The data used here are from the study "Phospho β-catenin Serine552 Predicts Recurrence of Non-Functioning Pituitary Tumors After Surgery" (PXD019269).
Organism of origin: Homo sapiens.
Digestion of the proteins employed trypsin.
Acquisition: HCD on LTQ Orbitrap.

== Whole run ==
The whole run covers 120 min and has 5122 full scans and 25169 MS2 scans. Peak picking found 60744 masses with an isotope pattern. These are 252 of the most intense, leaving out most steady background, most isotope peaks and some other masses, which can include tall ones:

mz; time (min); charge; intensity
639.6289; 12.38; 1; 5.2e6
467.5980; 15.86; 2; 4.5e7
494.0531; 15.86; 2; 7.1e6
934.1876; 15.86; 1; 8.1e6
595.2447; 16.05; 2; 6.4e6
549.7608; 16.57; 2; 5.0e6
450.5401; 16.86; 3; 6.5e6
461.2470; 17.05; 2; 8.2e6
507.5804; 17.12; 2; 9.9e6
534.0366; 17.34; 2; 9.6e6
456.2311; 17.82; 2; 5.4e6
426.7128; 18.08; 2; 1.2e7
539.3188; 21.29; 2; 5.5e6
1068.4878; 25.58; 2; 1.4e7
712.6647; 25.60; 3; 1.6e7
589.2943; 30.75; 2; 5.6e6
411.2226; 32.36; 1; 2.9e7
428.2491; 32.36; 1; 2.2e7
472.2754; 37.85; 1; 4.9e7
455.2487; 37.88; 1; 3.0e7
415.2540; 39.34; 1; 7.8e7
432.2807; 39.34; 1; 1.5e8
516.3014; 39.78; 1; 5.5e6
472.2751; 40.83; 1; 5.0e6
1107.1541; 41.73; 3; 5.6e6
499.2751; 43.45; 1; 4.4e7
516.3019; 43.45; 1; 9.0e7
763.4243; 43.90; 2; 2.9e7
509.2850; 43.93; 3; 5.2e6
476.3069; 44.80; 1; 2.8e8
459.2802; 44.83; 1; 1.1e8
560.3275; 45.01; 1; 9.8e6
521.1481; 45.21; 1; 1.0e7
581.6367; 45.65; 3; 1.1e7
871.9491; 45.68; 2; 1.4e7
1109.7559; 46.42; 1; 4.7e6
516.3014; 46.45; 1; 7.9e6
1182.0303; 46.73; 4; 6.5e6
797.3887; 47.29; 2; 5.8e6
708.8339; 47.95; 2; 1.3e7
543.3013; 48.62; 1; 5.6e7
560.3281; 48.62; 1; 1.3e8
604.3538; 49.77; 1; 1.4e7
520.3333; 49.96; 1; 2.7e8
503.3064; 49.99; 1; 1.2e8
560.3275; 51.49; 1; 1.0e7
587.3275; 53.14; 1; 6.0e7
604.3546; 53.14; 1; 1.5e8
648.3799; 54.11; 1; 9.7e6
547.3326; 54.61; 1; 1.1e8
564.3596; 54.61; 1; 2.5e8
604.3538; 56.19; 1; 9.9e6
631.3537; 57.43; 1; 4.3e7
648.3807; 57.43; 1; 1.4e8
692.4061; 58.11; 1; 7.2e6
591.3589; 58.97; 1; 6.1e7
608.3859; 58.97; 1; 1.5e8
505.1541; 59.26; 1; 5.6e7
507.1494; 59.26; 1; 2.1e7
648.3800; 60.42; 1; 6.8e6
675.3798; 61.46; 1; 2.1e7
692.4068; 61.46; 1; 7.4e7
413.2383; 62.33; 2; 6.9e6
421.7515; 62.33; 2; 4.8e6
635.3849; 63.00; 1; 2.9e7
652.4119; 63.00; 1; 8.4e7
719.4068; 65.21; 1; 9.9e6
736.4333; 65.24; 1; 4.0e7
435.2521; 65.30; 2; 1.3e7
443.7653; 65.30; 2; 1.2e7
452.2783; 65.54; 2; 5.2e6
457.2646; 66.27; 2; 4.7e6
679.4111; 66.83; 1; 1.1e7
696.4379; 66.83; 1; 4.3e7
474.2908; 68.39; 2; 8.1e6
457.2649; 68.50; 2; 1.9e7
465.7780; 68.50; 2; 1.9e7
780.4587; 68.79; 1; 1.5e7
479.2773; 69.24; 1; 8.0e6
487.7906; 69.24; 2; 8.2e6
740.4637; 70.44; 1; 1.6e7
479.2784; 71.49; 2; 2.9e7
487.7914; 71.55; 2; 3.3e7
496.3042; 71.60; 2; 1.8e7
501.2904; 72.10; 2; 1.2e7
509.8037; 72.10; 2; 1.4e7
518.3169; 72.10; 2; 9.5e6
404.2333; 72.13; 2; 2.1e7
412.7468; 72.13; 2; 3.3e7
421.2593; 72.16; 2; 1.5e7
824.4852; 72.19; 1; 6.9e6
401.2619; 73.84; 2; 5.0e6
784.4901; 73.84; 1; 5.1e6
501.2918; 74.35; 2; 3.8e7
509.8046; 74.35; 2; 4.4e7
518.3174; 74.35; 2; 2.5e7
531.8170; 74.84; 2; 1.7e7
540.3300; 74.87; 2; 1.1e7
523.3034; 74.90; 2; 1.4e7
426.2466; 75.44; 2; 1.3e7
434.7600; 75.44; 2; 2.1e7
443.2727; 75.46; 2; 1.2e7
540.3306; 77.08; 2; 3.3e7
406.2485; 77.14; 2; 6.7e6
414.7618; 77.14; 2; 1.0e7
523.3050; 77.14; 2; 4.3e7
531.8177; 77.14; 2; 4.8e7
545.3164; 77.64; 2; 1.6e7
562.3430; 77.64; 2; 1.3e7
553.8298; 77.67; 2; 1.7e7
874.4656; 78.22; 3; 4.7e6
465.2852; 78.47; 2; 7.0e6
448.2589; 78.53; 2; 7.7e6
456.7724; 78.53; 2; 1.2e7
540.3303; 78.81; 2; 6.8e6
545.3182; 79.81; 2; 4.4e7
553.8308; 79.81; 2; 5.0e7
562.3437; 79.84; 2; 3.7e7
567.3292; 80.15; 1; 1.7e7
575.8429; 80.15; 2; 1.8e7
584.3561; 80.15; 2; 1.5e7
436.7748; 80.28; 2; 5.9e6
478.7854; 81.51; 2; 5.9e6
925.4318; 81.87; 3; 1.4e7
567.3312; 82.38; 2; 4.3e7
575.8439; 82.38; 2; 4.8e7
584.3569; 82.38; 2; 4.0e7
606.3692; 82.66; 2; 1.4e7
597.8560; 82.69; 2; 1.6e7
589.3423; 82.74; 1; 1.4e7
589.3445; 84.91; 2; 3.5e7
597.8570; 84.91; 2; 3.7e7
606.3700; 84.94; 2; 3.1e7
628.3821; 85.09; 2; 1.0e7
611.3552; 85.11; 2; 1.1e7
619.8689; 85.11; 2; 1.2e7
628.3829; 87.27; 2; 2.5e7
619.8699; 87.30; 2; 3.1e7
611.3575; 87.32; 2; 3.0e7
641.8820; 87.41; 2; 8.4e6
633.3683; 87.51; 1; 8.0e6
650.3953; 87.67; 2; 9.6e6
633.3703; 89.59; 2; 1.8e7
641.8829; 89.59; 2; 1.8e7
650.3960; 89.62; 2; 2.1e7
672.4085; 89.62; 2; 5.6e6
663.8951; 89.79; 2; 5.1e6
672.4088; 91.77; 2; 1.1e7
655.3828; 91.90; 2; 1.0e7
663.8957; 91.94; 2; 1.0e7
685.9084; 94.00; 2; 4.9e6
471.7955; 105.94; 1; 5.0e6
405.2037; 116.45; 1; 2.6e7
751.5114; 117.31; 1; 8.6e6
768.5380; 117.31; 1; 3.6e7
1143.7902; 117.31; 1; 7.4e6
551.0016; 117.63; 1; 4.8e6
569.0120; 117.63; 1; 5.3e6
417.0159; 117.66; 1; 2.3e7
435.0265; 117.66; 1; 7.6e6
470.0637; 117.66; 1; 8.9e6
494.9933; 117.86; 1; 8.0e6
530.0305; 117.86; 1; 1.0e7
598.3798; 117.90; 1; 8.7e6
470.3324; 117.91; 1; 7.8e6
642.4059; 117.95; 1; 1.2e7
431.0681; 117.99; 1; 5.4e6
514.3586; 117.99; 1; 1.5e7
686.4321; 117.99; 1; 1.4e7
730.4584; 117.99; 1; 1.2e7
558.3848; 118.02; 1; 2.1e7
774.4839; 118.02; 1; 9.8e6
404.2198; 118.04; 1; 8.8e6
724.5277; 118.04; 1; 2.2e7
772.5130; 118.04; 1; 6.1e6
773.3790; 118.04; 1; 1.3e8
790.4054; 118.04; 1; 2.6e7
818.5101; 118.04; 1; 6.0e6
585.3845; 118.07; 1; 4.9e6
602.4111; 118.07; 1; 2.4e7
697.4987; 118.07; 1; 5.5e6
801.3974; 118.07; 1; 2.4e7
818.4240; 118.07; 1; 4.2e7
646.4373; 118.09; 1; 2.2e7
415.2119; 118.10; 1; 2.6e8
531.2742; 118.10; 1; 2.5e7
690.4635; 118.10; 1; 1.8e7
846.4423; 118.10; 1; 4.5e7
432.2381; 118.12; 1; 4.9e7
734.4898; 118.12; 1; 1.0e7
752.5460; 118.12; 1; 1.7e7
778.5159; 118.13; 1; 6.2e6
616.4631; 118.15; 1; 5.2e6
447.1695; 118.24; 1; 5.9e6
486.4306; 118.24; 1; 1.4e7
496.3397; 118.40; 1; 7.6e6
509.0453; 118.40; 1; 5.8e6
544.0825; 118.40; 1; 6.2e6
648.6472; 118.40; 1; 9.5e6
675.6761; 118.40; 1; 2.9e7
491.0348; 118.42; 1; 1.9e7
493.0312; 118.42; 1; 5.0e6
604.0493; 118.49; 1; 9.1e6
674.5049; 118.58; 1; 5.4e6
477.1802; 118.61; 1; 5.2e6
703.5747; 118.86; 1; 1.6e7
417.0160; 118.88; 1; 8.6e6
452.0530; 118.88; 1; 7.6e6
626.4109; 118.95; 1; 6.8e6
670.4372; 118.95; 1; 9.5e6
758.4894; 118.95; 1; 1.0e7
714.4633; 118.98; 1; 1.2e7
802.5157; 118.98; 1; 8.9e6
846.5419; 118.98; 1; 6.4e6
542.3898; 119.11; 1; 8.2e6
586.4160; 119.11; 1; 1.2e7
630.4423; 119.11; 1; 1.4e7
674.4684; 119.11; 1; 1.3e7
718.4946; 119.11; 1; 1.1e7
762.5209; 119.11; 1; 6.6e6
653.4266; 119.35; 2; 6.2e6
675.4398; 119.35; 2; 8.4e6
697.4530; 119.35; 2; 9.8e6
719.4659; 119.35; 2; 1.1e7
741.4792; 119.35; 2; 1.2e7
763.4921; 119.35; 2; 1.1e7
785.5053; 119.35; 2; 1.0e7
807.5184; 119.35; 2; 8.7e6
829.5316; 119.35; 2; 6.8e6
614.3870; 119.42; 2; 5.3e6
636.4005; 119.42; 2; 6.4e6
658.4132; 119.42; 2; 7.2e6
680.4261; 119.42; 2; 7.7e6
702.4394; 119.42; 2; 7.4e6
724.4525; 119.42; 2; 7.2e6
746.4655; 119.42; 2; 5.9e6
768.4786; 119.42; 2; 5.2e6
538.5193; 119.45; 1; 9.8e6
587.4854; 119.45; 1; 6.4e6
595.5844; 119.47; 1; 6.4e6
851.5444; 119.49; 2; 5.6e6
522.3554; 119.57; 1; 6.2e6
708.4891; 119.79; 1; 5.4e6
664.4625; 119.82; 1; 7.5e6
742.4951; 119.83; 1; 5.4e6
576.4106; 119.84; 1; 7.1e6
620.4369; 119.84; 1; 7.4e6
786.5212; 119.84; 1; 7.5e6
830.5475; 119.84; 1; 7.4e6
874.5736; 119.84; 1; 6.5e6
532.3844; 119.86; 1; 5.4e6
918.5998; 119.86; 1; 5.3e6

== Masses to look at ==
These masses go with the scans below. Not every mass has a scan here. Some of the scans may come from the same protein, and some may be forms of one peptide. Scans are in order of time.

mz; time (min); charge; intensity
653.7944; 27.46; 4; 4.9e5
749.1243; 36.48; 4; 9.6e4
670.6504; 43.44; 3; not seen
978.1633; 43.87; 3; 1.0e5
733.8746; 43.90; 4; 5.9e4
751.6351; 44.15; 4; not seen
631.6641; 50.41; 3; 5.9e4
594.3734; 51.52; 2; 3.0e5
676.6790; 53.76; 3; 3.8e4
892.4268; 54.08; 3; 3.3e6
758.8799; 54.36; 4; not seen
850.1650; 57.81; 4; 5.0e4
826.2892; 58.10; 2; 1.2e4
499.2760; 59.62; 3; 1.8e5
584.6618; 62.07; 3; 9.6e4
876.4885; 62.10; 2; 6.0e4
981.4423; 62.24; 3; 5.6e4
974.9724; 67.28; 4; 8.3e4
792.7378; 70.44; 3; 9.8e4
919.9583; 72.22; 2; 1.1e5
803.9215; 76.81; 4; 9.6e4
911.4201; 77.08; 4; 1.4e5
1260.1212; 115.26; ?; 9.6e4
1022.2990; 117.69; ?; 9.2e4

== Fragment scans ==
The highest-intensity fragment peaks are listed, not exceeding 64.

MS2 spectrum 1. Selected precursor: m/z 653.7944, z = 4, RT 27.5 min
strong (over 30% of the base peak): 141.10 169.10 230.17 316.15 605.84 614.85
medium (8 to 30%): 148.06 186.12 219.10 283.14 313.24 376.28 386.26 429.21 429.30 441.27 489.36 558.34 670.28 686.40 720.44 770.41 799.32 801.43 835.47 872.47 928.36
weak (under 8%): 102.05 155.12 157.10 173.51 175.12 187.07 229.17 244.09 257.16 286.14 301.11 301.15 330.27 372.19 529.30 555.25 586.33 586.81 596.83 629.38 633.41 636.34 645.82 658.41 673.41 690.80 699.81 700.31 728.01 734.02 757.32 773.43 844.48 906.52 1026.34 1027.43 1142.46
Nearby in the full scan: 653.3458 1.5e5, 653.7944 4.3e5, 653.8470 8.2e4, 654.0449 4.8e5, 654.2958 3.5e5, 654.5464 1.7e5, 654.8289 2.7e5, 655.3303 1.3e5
Ions assigned: no assignments
Leading candidate: no confident match

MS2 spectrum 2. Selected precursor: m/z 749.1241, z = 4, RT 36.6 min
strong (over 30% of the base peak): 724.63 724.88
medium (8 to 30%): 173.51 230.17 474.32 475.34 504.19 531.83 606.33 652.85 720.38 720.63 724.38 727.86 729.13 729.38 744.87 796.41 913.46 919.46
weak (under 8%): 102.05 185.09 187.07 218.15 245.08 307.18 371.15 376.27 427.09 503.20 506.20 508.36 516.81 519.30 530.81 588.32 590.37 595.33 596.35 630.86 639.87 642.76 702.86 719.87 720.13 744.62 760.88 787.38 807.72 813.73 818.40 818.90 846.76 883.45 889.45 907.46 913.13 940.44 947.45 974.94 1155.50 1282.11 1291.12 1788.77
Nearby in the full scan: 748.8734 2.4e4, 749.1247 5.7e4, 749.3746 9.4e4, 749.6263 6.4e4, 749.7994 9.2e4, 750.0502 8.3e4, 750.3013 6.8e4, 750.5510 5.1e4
Ions assigned: 376.27 (y1), 475.34 (y2), 590.37 (y3), 474.32 (y4++), 531.83 (y5++), 596.35 (y6++), 530.81 (b6++), 595.33 (b7++), 652.85 (b8++), 760.88 (b10++), 818.40 (b11++), 630.86 (y7-H3PO4++), 796.41 (y10-H3PO4++), 974.94 (b14-H3PO4++), 724.63 (precursor-H3PO4++++), 744.62 (precursor-H2O++++), 744.87 (precursor-NH3++++), 588.32 (int(DK[+229.1629]D)), 102.05 (imm. E), 230.17 (cleaved tag), 724.88 (precursor-H3PO4++++ M+1), 818.90 (b11++ M+1)
Leading candidate: [+229.1629]-SGK[+229.1629]NSQEDSEDS[+79.9663]EDK[+229.1629]DVK[+229.1629] (prob. 95%)
Source protein: Nuclear ubiquitous casein and cyclin-dependent kinase substrate 1 (NUCKS1, Q9H1E3)

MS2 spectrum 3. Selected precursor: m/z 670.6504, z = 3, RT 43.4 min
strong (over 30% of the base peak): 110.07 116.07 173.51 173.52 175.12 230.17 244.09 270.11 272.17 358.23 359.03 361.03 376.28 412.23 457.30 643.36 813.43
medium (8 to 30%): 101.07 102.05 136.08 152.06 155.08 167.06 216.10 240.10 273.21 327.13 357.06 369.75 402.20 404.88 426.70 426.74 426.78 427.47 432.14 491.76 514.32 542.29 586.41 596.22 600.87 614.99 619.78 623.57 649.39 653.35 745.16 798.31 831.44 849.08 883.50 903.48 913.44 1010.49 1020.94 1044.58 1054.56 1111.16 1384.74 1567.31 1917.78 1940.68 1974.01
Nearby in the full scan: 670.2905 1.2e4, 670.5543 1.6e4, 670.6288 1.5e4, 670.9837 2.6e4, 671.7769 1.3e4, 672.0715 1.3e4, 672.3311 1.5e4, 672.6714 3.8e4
Ions assigned: 175.12 (y1), 272.17 (y2), 358.23 (b1), 457.30 (b2), 514.32 (b3), 643.36 (b4), 831.44 (b6), 412.23 (y4-H3PO4), 913.44 (y9-H3PO4), 1010.49 (y10-H3PO4), 813.43 (b6-H2O), 270.11 (int(PGD)), 101.07 (imm. Q), 102.05 (imm. E), 230.17 (cleaved tag)
Leading candidate: [+229.1629]-QVGETSAPGDTLDGT[+79.9663]PR (prob. 95%)
Source protein: Rho guanine nucleotide exchange factor 12 (ARHGEF12, Q9NZN5)

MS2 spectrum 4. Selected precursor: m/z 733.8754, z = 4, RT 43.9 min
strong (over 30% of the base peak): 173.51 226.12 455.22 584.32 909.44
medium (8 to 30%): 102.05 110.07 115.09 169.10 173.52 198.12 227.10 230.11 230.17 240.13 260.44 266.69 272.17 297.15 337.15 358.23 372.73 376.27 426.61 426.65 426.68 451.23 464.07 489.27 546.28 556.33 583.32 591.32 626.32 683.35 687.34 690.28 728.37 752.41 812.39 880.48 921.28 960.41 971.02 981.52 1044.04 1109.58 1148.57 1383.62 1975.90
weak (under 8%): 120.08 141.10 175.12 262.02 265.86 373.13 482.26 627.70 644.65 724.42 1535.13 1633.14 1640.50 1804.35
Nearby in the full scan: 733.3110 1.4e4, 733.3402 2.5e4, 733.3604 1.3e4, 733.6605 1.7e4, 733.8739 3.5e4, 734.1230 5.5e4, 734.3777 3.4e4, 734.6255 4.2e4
Ions assigned: 175.12 (y1), 272.17 (y2), 626.32 (y5), 683.35 (y6), 812.39 (y7), 909.44 (y8), 455.22 (y8++), 1148.57 (y11), 687.34 (y13++), 358.23 (b2), 584.32 (b4), 752.41 (b6), 880.48 (b7), 981.52 (b8), 1109.58 (b9), 556.33 (a4), 724.42 (a6), 240.13 (int(PAA)), 297.15 (int(PAQ)), 451.23 (int(QPQP)), 102.05 (imm. E), 230.17 (cleaved tag)
Leading candidate: [+229.1629]-GAPEPAQTQPQPQPQPAAPEGPEQPR (prob. 99%)
Source protein: Protein MMP24OS (MMP24OS, A0A0U1RRL7)

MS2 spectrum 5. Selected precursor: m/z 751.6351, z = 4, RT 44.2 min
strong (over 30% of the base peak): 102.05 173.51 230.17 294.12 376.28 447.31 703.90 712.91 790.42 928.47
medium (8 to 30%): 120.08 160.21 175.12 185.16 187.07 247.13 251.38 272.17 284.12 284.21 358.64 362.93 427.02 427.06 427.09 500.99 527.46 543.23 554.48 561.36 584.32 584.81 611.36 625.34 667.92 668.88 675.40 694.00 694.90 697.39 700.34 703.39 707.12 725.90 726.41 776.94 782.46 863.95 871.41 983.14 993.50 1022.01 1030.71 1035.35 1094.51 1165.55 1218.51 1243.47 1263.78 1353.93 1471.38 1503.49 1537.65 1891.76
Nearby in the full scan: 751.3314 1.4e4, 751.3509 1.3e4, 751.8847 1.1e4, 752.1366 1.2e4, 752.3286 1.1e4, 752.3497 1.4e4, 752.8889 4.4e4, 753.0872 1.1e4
Ions assigned: 376.28 (y1), 447.31 (y2), 561.36 (y3), 675.40 (y4), 611.36 (b6++), 668.88 (b7++), 697.39 (b8++), 725.90 (b9++), 790.42 (b10++), 863.95 (b11++), 928.47 (b12++), 102.05 (imm. E), 120.08 (imm. F), 230.17 (cleaved tag), 726.41 (b9++ M+1)
Leading candidate: [+229.1629]-KFEK[+229.1629]TEDGGEFEEGASENNAK[+229.1629] (prob. 70%); or K[+229.1629]FEK[+229.1629]TEDGGEFEEGASENNAK[+229.1629] (prob. 30%)
Localization is not certain.
Source protein: 17S U2 SnRNP complex component HTATSF1 (HTATSF1, O43719)

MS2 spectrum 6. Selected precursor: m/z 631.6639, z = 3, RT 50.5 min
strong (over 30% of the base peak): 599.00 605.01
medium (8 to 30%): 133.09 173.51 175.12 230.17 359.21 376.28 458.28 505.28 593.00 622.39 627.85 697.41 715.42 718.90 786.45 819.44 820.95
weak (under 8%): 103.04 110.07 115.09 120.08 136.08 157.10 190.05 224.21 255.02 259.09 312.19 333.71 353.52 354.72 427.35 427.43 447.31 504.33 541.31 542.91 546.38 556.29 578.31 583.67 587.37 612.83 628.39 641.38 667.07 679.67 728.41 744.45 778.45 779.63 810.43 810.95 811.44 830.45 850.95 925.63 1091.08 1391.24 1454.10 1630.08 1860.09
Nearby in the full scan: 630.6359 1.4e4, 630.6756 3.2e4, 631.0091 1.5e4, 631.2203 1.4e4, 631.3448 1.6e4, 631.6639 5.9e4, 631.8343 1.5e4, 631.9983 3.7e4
Ions assigned: 175.12 (y1), 359.21 (b1), 458.28 (b2), 628.39 (b4), 715.42 (b5), 786.45 (b6), 627.85 (b11++), 541.31 (y5-H3PO4), 505.28 (y10-H3PO4++), 612.83 (y13-H3PO4++), 697.41 (b5-H2O), 718.90 (b13-H3PO4++), 810.95 (b15-H3PO4++), 599.00 (precursor-H3PO4+++), 230.17 (cleaved tag)
Leading candidate: [+229.1629]-EVLGSAPSGARLS[+79.9663]PSR (prob. 65%); or [+229.1629]-EVLGSAPSGARLSPS[+79.9663]R (prob. 30%)
Localization is not certain.
Source protein: Calcium-dependent secretion activator 1 (CADPS, Q9ULU8)

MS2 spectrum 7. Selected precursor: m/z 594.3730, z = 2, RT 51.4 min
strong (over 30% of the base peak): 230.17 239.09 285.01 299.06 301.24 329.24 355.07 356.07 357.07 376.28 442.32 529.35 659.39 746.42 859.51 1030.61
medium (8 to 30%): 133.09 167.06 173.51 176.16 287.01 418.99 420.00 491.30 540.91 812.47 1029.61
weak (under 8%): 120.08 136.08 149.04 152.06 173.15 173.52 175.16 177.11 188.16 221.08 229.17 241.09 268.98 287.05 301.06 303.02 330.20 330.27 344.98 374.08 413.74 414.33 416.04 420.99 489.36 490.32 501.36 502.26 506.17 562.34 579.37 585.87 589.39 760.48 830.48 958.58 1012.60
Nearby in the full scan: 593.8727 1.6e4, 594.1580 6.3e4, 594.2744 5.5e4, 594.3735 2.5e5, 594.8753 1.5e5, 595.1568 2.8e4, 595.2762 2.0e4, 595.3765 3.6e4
Ions assigned: 376.28 (y1), 491.30 (y2), 562.34 (y3), 659.39 (y4), 330.20 (y4++), 746.42 (y5), 859.51 (y6), 329.24 (b1), 442.32 (b2), 529.35 (b3), 812.47 (b6), 301.24 (a1), 414.33 (a2), 501.36 (a3), 230.17 (cleaved tag)
Leading candidate: [+229.1629]-VLSPADK[+229.1629] (prob. 99%)
Source protein: Hemoglobin subunit alpha (HBA1, P69905) (or a close relative)

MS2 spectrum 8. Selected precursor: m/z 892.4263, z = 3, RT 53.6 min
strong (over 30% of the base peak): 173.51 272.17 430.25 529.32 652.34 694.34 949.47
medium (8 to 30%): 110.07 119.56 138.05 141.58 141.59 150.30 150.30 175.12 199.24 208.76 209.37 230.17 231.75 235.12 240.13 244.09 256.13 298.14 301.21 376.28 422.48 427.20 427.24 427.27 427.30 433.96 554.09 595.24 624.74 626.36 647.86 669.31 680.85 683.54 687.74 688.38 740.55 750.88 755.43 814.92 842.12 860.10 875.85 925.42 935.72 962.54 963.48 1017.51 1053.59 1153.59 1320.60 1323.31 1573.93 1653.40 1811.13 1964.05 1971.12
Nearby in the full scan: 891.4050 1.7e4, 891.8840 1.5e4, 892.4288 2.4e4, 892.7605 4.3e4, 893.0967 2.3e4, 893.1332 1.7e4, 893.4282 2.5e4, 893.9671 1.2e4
Ions assigned: 175.12 (y1), 272.17 (y2), 652.34 (y6), 949.47 (y9), 301.21 (b1), 430.25 (b2), 529.32 (b3), 694.34 (b13-H3PO4++), 750.88 (b14-H3PO4++), 814.92 (b15-H3PO4++), 963.48 (b18-H3PO4++), 298.14 (int(PAE)), 110.07 (imm. H), 230.17 (cleaved tag)
Leading candidate: [+229.1629]-AEVPGATGGDS[+79.9663]PHLQPAEPPGEPR (prob. 45%); or [+229.1629]-AEVPGAT[+79.9663]GGDSPHLQPAEPPGEPR (prob. 45%)
Localization is not certain.
Source protein: Myelin expression factor 2 (MYEF2, Q9P2K5)

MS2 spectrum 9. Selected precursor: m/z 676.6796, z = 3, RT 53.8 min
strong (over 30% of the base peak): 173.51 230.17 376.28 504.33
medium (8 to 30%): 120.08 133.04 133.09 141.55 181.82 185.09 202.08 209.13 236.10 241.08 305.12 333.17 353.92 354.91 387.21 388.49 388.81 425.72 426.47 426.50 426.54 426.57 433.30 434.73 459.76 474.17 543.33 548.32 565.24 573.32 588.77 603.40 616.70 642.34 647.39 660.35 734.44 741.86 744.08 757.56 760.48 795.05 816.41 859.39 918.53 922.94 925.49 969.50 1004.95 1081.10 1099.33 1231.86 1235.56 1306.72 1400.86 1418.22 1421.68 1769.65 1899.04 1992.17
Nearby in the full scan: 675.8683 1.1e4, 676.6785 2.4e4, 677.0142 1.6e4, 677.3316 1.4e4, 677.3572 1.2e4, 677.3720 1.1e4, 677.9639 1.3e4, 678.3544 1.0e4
Ions assigned: 376.28 (y1), 504.33 (y2), 603.40 (y3), 734.44 (y4), 918.53 (y6), 459.76 (y6++), 573.32 (b4), 660.35 (b5), 642.34 (b5-H2O), 816.41 (b7-H3PO4), 230.17 (cleaved tag)
Leading candidate: [+229.1629]-SAQGSSS[+79.9663]PVPSMVQK[+229.1629] (prob. 80%); or [+229.1629]-SAQGSS[+79.9663]SPVPSMVQK[+229.1629] (prob. 15%)
Localization is not certain.
Source protein: Nuclear pore complex protein Nup214 (NUP214, P35658)

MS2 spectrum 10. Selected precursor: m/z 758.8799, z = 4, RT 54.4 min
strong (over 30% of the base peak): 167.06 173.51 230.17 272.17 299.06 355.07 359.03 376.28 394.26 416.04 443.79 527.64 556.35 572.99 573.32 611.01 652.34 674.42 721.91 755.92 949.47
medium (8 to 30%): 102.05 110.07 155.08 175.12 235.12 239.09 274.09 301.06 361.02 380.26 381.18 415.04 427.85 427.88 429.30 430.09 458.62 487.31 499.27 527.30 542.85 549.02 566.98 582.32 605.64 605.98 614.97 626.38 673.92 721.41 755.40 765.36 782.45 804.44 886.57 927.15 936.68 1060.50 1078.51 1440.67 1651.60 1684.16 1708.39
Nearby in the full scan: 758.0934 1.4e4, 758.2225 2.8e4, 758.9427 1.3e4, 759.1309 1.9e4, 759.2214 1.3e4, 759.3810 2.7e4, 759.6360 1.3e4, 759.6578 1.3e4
Ions assigned: 175.12 (y1), 272.17 (y2), 652.34 (y6), 949.47 (y9), 394.26 (b3++), 886.57 (b4), 443.79 (b4++), 556.35 (b7++), 721.41 (b11++), 614.97 (b14+++), 1060.50 (y10-NH3), 626.38 (b9-H2O++), 755.92 (b12-H3PO4++), 804.44 (b13-H3PO4++), 381.18 (int(EPPG)), 102.05 (imm. E), 110.07 (imm. H), 230.17 (cleaved tag), 721.91 (b11++ M+1)
Leading candidate: [+229.1629]-K[+229.1629]AEVPGATGGDS[+79.9663]PHLQPAEPPGEPR (prob. 85%)
Source protein: Myelin expression factor 2 (MYEF2, Q9P2K5)

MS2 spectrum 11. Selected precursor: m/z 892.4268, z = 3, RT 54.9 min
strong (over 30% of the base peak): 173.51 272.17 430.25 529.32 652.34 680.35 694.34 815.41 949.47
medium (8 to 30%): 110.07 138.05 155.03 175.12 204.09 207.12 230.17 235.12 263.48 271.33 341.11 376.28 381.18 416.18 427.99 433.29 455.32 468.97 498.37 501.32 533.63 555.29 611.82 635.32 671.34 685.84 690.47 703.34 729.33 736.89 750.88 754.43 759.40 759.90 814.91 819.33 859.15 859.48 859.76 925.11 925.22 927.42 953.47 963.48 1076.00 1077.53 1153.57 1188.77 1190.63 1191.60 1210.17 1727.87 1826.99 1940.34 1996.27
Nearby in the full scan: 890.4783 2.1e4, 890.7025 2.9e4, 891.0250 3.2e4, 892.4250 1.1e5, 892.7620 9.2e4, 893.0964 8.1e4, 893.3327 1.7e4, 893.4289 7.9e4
Compared with scan 10, the neutral mass is about 357.23 Da lighter. Recurring here: that scan's y1, y2, y6 and y9.
Ions assigned: 175.12 (y1), 272.17 (y2), 555.29 (y5), 652.34 (y6), 949.47 (y9), 1077.53 (y10), 430.25 (b2), 529.32 (b3), 754.43 (b6), 635.32 (y6-NH3), 1153.57 (b11-H3PO4), 694.34 (b13-H3PO4++), 750.88 (b14-H3PO4++), 814.91 (b15-H3PO4++), 963.48 (b18-H3PO4++), 501.32 (a3), 859.76 (precursor-H3PO4+++), 207.12 (int(PH-CO)), 235.12 (int(PH)), 381.18 (int(EPPG)), 110.07 (imm. H), 230.17 (cleaved tag), 815.41 (b15-H3PO4++ M+1)
Leading candidate: [+229.1629]-AEVPGATGGDS[+79.9663]PHLQPAEPPGEPR (prob. 60%); or [+229.1629]-AEVPGAT[+79.9663]GGDSPHLQPAEPPGEPR (prob. 30%)
Localization is not certain.
Source protein: Myelin expression factor 2 (MYEF2, Q9P2K5)

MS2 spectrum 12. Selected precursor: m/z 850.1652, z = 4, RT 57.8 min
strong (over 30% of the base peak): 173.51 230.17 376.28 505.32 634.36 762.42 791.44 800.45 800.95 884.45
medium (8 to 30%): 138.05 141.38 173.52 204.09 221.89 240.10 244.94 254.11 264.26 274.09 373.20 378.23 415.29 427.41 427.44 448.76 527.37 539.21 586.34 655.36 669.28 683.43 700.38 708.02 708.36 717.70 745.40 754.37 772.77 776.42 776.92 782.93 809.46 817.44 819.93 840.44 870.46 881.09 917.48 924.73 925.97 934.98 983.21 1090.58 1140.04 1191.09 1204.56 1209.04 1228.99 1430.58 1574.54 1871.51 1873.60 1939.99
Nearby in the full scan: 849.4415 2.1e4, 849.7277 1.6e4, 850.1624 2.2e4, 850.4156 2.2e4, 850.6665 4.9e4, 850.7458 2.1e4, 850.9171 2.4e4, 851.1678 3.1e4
Ions assigned: 376.28 (y1), 505.32 (y2), 634.36 (y3), 762.42 (y4), 586.34 (b3), 700.38 (b4), 655.36 (b9++), 776.42 (b11++), 819.93 (b12++), 884.45 (b13++), 934.98 (b14++), 745.40 (y4-NH3), 925.97 (b14-H2O++), 230.17 (cleaved tag), 776.92 (b11++ M+1)
Leading candidate: [+229.1629]-QEVNPVRQEIESETTS[+79.9663]EEQIQEEK[+229.1629] (prob. 40%); or [+229.1629]-QEVNPVRQEIESET[+79.9663]TSEEQIQEEK[+229.1629] (prob. 30%); or [+229.1629]-QEVNPVRQEIESETT[+79.9663]SEEQIQEEK[+229.1629] (prob. 20%)
Localization is not certain.
Source protein: Versican core protein (VCAN, P13611)

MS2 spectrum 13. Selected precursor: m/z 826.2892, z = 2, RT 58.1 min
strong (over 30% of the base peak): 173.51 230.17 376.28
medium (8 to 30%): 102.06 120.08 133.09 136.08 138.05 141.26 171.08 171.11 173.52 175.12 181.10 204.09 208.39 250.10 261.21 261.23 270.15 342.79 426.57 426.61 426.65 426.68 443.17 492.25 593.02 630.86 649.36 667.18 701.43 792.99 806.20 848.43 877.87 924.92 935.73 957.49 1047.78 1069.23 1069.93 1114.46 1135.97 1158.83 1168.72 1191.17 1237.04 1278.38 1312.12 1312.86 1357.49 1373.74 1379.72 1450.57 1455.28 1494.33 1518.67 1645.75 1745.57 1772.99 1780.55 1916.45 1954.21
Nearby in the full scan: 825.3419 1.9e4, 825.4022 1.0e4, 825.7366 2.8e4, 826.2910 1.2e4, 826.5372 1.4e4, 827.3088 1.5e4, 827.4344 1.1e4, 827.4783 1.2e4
Ions assigned: no assignments
Leading candidate: unknown

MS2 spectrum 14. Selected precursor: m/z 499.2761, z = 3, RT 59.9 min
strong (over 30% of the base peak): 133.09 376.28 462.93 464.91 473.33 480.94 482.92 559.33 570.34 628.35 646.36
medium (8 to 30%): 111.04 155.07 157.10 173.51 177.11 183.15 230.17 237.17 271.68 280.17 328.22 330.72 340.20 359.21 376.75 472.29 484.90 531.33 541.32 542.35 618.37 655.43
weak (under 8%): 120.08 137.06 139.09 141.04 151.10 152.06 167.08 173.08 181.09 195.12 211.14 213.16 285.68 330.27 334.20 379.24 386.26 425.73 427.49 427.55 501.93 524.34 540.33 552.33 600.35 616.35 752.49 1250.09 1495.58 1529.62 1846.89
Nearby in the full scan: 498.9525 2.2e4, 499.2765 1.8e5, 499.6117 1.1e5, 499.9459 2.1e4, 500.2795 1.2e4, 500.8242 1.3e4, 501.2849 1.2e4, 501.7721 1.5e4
Ions assigned: 376.28 (y1), 473.33 (y2), 237.17 (y2++), 425.73 (y5++), 359.21 (b1), 472.29 (b2), 559.33 (b3), 646.36 (b4), 542.35 (y3-H3PO4), 271.68 (y3-H3PO4++), 655.43 (y4-H3PO4), 328.22 (y4-H3PO4++), 752.49 (y5-H3PO4), 376.75 (y5-H3PO4++), 541.32 (b3-H2O), 628.35 (b4-H2O), 531.33 (a3), 618.37 (a4), 230.17 (cleaved tag)
Leading candidate: [+229.1629]-ELSSPIS[+79.9663]PK[+229.1629] (prob. 99%)
Source protein: Microtubule-associated protein 1A (MAP1A, P78559)

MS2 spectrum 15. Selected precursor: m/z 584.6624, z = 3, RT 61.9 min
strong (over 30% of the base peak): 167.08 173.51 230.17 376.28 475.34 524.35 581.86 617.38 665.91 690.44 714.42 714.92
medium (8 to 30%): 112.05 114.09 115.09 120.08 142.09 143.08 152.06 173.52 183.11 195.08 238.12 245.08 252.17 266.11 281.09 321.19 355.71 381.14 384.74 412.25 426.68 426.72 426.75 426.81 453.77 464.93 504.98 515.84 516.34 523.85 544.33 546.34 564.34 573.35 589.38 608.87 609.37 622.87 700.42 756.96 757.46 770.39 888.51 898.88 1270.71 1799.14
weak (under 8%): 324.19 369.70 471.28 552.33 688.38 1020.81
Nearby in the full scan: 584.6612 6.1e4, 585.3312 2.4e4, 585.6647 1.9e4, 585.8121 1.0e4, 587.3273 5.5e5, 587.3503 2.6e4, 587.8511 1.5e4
Ions assigned: 376.28 (y1), 475.34 (y2), 589.38 (y3), 690.44 (y4), 524.35 (y5++), 581.86 (y6++), 617.38 (y7++), 665.91 (y8++), 142.09 (b1), 573.35 (y6-NH3++), 608.87 (y7-NH3++), 700.42 (y9-H3PO4++), 756.96 (y10-H3PO4++), 324.19 (b3-H3PO4), 114.09 (a1), 281.09 (int(LS[+79.9663])), 544.33 (int(ADK[+229.1629])), 688.38 (int(DK[+229.1629]TN)), 230.17 (cleaved tag), 609.37 (y7-NH3++ M+1), 757.46 (y10-H3PO4++ M+1)
Leading candidate: [+42.0106]-VLS[+79.9663]PADK[+229.1629]TNVK[+229.1629] (prob. 99%)
Source protein: Hemoglobin subunit alpha (HBA1, P69905) (or a close relative)

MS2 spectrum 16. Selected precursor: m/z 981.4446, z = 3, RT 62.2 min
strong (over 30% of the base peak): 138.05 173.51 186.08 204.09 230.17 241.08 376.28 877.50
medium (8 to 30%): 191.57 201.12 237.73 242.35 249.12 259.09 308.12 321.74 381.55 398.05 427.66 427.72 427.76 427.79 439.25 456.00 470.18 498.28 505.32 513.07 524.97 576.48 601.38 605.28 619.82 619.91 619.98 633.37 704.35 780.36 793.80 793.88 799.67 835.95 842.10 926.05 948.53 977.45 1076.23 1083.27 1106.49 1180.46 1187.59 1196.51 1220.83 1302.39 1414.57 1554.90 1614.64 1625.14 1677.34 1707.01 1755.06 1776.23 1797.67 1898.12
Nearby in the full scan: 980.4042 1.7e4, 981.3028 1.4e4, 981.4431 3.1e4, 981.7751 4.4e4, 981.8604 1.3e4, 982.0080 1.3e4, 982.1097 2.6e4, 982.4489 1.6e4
Ions assigned: 376.28 (y1), 505.32 (y2), 633.37 (y3), 877.50 (y5), 439.25 (y5++), 948.53 (y6), 605.28 (b3), 704.35 (b4), 977.45 (b7), 1106.49 (b8), 230.17 (cleaved tag)
Leading candidate: [+229.1629]-MEDVGSEEEQEEEDEAPFQEK[+229.1629] (prob. 90%)
Source protein: Nuclear ubiquitous casein and cyclin-dependent kinase substrate 1 (NUCKS1, Q9H1E3)

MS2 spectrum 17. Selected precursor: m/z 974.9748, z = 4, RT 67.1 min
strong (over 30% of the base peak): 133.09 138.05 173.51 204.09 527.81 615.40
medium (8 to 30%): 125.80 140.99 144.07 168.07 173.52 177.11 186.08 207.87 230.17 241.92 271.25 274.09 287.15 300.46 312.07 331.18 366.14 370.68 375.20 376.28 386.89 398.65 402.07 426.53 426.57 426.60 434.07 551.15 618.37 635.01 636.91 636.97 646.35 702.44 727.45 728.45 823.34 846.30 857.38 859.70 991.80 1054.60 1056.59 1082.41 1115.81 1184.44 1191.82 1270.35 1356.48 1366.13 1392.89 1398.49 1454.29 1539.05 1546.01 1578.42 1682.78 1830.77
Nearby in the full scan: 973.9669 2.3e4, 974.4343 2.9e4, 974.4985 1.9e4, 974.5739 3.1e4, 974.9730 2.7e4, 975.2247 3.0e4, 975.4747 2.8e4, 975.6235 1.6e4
Ions assigned: 376.28 (y1), 615.40 (y4), 702.44 (y5), 1054.60 (y9), 527.81 (y9++), 727.45 (b5), 1366.13 (y28-NH3++), 230.17 (cleaved tag)
Leading candidate: [+229.1629]-VGIVEPS[+79.9663]SATSGDSDDAAPSGSGTLSSTPPSASPAAK[+229.1629] (prob. 10%); or [+229.1629]-VGIVEPSS[+79.9663]ATSGDSDDAAPSGSGTLSSTPPSASPAAK[+229.1629] (prob. 10%); or [+229.1629]-VGIVEPSSATS[+79.9663]GDSDDAAPSGSGTLSSTPPSASPAAK[+229.1629] (prob. 5%); or [+229.1629]-VGIVEPSSATSGDS[+79.9663]DDAAPSGSGTLSSTPPSASPAAK[+229.1629] (prob. 5%)
Localization is not certain.
Source protein: Phosphofurin acidic cluster sorting protein 2 (PACS2, Q86VP3), if the peptide is right

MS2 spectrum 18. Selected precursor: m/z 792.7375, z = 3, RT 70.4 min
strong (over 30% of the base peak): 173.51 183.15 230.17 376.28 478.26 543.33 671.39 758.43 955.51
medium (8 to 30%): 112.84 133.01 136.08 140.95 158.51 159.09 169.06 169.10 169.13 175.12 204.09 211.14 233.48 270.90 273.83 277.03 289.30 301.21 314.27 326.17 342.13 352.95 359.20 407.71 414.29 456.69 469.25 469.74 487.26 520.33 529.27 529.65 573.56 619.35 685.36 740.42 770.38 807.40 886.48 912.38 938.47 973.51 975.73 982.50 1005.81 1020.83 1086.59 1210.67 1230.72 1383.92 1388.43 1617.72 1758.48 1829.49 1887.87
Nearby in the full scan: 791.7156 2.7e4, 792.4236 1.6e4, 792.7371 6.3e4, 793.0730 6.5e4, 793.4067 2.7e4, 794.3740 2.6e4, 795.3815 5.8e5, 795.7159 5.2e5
Ions assigned: 175.12 (y1), 359.20 (y3), 912.38 (y8), 456.69 (y8++), 301.21 (b1), 414.29 (b2), 543.33 (b3), 671.39 (b4), 758.43 (b5), 886.48 (b6), 973.51 (b7), 1086.59 (b8), 529.27 (y5-H3PO4), 407.71 (y8-H3PO4++), 982.50 (y10-H3PO4), 740.42 (b5-H2O), 955.51 (b7-H2O), 230.17 (cleaved tag)
Leading candidate: [+229.1629]-ALEQSQSLPLPAPTSTS[+79.9663]PSR (prob. 85%); or [+229.1629]-ALEQSQSLPLPAPTST[+79.9663]SPSR (prob. 10%)
Localization is not certain.
Source protein: Guanine nucleotide exchange factor DBS (MCF2L, O15068)

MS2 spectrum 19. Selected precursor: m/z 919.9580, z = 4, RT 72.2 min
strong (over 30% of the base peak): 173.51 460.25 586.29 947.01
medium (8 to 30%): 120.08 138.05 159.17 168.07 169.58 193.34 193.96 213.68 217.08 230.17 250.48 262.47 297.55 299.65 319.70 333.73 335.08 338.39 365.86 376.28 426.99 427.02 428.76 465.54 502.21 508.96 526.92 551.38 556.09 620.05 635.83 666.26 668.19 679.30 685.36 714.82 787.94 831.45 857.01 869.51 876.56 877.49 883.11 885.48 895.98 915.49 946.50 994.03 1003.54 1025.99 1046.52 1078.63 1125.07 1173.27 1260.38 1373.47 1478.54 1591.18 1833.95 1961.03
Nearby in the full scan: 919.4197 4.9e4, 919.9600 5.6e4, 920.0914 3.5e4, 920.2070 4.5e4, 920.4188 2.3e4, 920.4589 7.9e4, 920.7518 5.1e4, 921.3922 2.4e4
Ions assigned: 460.25 (y4), 714.82 (y13++), 877.49 (b5), 787.94 (b9++), 831.45 (b10++), 895.98 (b11++), 946.50 (b12++), 586.29 (y6-H3PO4), 666.26 (y6-H2O), 685.36 (y7-H3PO4), 885.48 (y9-H3PO4), 994.03 (b13-H2O++), 230.17 (cleaved tag), 947.01 (b12++ M+1)
Leading candidate: [+229.1629]-IYLEENPEK[+229.1629]SETIQDTDTQSLVGS[+79.9663]PSTR as its M+1 isotope (prob. 35%)
Source protein: Rho guanine nucleotide exchange factor 12 (ARHGEF12, Q9NZN5), if the peptide is right

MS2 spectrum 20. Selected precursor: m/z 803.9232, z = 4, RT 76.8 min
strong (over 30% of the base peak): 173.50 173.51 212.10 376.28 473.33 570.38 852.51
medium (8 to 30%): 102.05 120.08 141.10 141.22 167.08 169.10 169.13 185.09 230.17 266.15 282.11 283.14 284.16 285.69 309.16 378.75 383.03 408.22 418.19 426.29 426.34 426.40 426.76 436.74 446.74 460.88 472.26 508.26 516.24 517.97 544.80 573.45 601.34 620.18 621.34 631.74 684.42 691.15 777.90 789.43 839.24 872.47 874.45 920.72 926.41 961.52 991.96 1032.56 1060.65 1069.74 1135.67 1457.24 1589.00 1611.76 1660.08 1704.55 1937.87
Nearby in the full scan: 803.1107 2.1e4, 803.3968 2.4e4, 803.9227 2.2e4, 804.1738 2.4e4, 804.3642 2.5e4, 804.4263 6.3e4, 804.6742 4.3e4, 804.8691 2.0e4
Ions assigned: 376.28 (y1), 473.33 (y2), 570.38 (y3), 285.69 (y3++), 684.42 (y4), 852.51 (y6), 426.76 (y6++), 1135.67 (y9), 508.26 (b2), 621.34 (b3), 789.43 (b5), 961.52 (b7), 1032.56 (b8), 872.47 (b6-H2O), 266.15 (int(VPS-H2O)), 283.14 (int(PAN)), 284.16 (int(VPS)), 309.16 (int(PNP)), 408.22 (int(PNPV)), 230.17 (cleaved tag)
Leading candidate: [+229.1629]-YDIPATAATATS[+79.9663]PTPNPVPSVPANPPK[+229.1629] (prob. 45%); or [+229.1629]-YDIPATAATATSPT[+79.9663]PNPVPSVPANPPK[+229.1629] (prob. 20%); or [+229.1629]-YDIPATAAT[+79.9663]ATSPTPNPVPSVPANPPK[+229.1629] (prob. 10%); or [+229.1629]-YDIPAT[+79.9663]AATATSPTPNPVPSVPANPPK[+229.1629] (prob. 5%)
Localization is not certain.
Source protein: Host cell factor 1 (HCFC1, P51610)

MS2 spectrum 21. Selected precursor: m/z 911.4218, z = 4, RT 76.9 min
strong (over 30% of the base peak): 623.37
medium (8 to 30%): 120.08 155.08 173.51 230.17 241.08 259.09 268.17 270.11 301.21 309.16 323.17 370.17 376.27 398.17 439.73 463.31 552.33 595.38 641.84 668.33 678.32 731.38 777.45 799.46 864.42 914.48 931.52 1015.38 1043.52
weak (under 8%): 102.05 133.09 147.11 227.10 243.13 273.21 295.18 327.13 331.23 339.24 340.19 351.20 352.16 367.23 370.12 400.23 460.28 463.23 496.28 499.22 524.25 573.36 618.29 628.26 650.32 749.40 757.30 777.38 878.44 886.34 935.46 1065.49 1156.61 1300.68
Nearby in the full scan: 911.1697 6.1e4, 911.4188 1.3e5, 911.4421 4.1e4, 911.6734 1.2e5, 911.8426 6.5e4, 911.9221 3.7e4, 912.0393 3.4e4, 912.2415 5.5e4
Ions assigned: 376.27 (y1), 463.31 (y2), 749.40 (y5), 864.42 (y6), 935.46 (y7), 618.29 (b4), 731.38 (b5), 878.44 (b6), 102.05 (imm. E), 120.08 (imm. F), 230.17 (cleaved tag)
Leading candidate: [+229.1629]-GSDELFSTC[+57.0215]VTNGPFIM[+15.9949]SSNSASAAN[+0.9840]GNDSK[+229.1629] as its M+2 isotope (prob. 90%)
Source protein: Polypyrimidine tract-binding protein 1 (PTBP1, P26599)

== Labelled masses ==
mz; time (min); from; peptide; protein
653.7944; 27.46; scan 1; unknown; -
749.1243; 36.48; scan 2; [+229.1629]-SGK[+229.1629]NSQEDSEDS[+79.9663]EDK[+229.1629]DVK[+229.1629]; NUCKS1
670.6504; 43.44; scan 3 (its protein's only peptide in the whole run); [+229.1629]-QVGETSAPGDTLDGT[+79.9663]PR; ARHGEF12 (rests on one peptide)
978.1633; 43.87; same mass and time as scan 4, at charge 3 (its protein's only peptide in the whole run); [+229.1629]-GAPEPAQTQPQPQPQPAAPEGPEQPR; MMP24OS (rests on one peptide)
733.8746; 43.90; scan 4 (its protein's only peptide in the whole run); [+229.1629]-GAPEPAQTQPQPQPQPAAPEGPEQPR; MMP24OS (rests on one peptide)
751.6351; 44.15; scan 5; [+229.1629]-KFEK[+229.1629]TEDGGEFEEGASENNAK[+229.1629] (site uncertain); HTATSF1
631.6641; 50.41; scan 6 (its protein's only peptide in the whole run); [+229.1629]-EVLGSAPSGARLS[+79.9663]PSR (site uncertain); CADPS (rests on one peptide)
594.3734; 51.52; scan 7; [+229.1629]-VLSPADK[+229.1629]; HBA1 (or a close relative)
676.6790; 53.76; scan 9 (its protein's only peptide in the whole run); [+229.1629]-SAQGSSS[+79.9663]PVPSMVQK[+229.1629] (site uncertain); NUP214 (rests on one peptide)
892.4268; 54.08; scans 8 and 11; [+229.1629]-AEVPGATGGDS[+79.9663]PHLQPAEPPGEPR (site uncertain); MYEF2
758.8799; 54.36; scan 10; [+229.1629]-K[+229.1629]AEVPGATGGDS[+79.9663]PHLQPAEPPGEPR; MYEF2
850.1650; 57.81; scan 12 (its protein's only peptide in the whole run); [+229.1629]-QEVNPVRQEIESETTS[+79.9663]EEQIQEEK[+229.1629] (site uncertain); VCAN (rests on one peptide)
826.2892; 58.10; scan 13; unknown; -
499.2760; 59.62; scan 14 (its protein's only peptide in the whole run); [+229.1629]-ELSSPIS[+79.9663]PK[+229.1629]; MAP1A (rests on one peptide)
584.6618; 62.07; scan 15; [+42.0106]-VLS[+79.9663]PADK[+229.1629]TNVK[+229.1629]; HBA1 (or a close relative)
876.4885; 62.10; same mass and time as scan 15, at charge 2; [+42.0106]-VLS[+79.9663]PADK[+229.1629]TNVK[+229.1629]; HBA1 (or a close relative)
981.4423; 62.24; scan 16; [+229.1629]-MEDVGSEEEQEEEDEAPFQEK[+229.1629]; NUCKS1
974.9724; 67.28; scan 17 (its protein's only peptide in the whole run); [+229.1629]-VGIVEPS[+79.9663]SATSGDSDDAAPSGSGTLSSTPPSASPAAK[+229.1629] (only a guess); PACS2, if the peptide is right (rests on one peptide)
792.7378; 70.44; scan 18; [+229.1629]-ALEQSQSLPLPAPTSTS[+79.9663]PSR (site uncertain); MCF2L
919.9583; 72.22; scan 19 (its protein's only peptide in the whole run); [+229.1629]-IYLEENPEK[+229.1629]SETIQDTDTQSLVGS[+79.9663]PSTR as its M+1 isotope (only a guess); ARHGEF12, if the peptide is right (rests on one peptide)
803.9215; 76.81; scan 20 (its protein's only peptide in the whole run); [+229.1629]-YDIPATAATATS[+79.9663]PTPNPVPSVPANPPK[+229.1629] (site uncertain); HCFC1 (rests on one peptide)
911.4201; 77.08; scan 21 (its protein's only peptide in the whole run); [+229.1629]-GSDELFSTC[+57.0215]VTNGPFIM[+15.9949]SSNSASAAN[+0.9840]GNDSK[+229.1629] as its M+2 isotope; PTBP1 (rests on one peptide)
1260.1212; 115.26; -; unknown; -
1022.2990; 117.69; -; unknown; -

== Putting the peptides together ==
- Scans 2 and 16: 2 peptides of Nuclear ubiquitous casein and cyclin-dependent kinase substrate 1 (NUCKS1, Q9H1E3). These scans cover residues 50-67 and 108-128 of its 243 residues.
- Scans 7 and 15: 2 peptides of Hemoglobin subunit alpha (HBA1, P69905). These scans cover residues 2-12 of its 142 residues.
- Scans 8, 10 and 11: 2 peptides of Myelin expression factor 2 (MYEF2, Q9P2K5). These scans cover residues 6-30 of its 600 residues.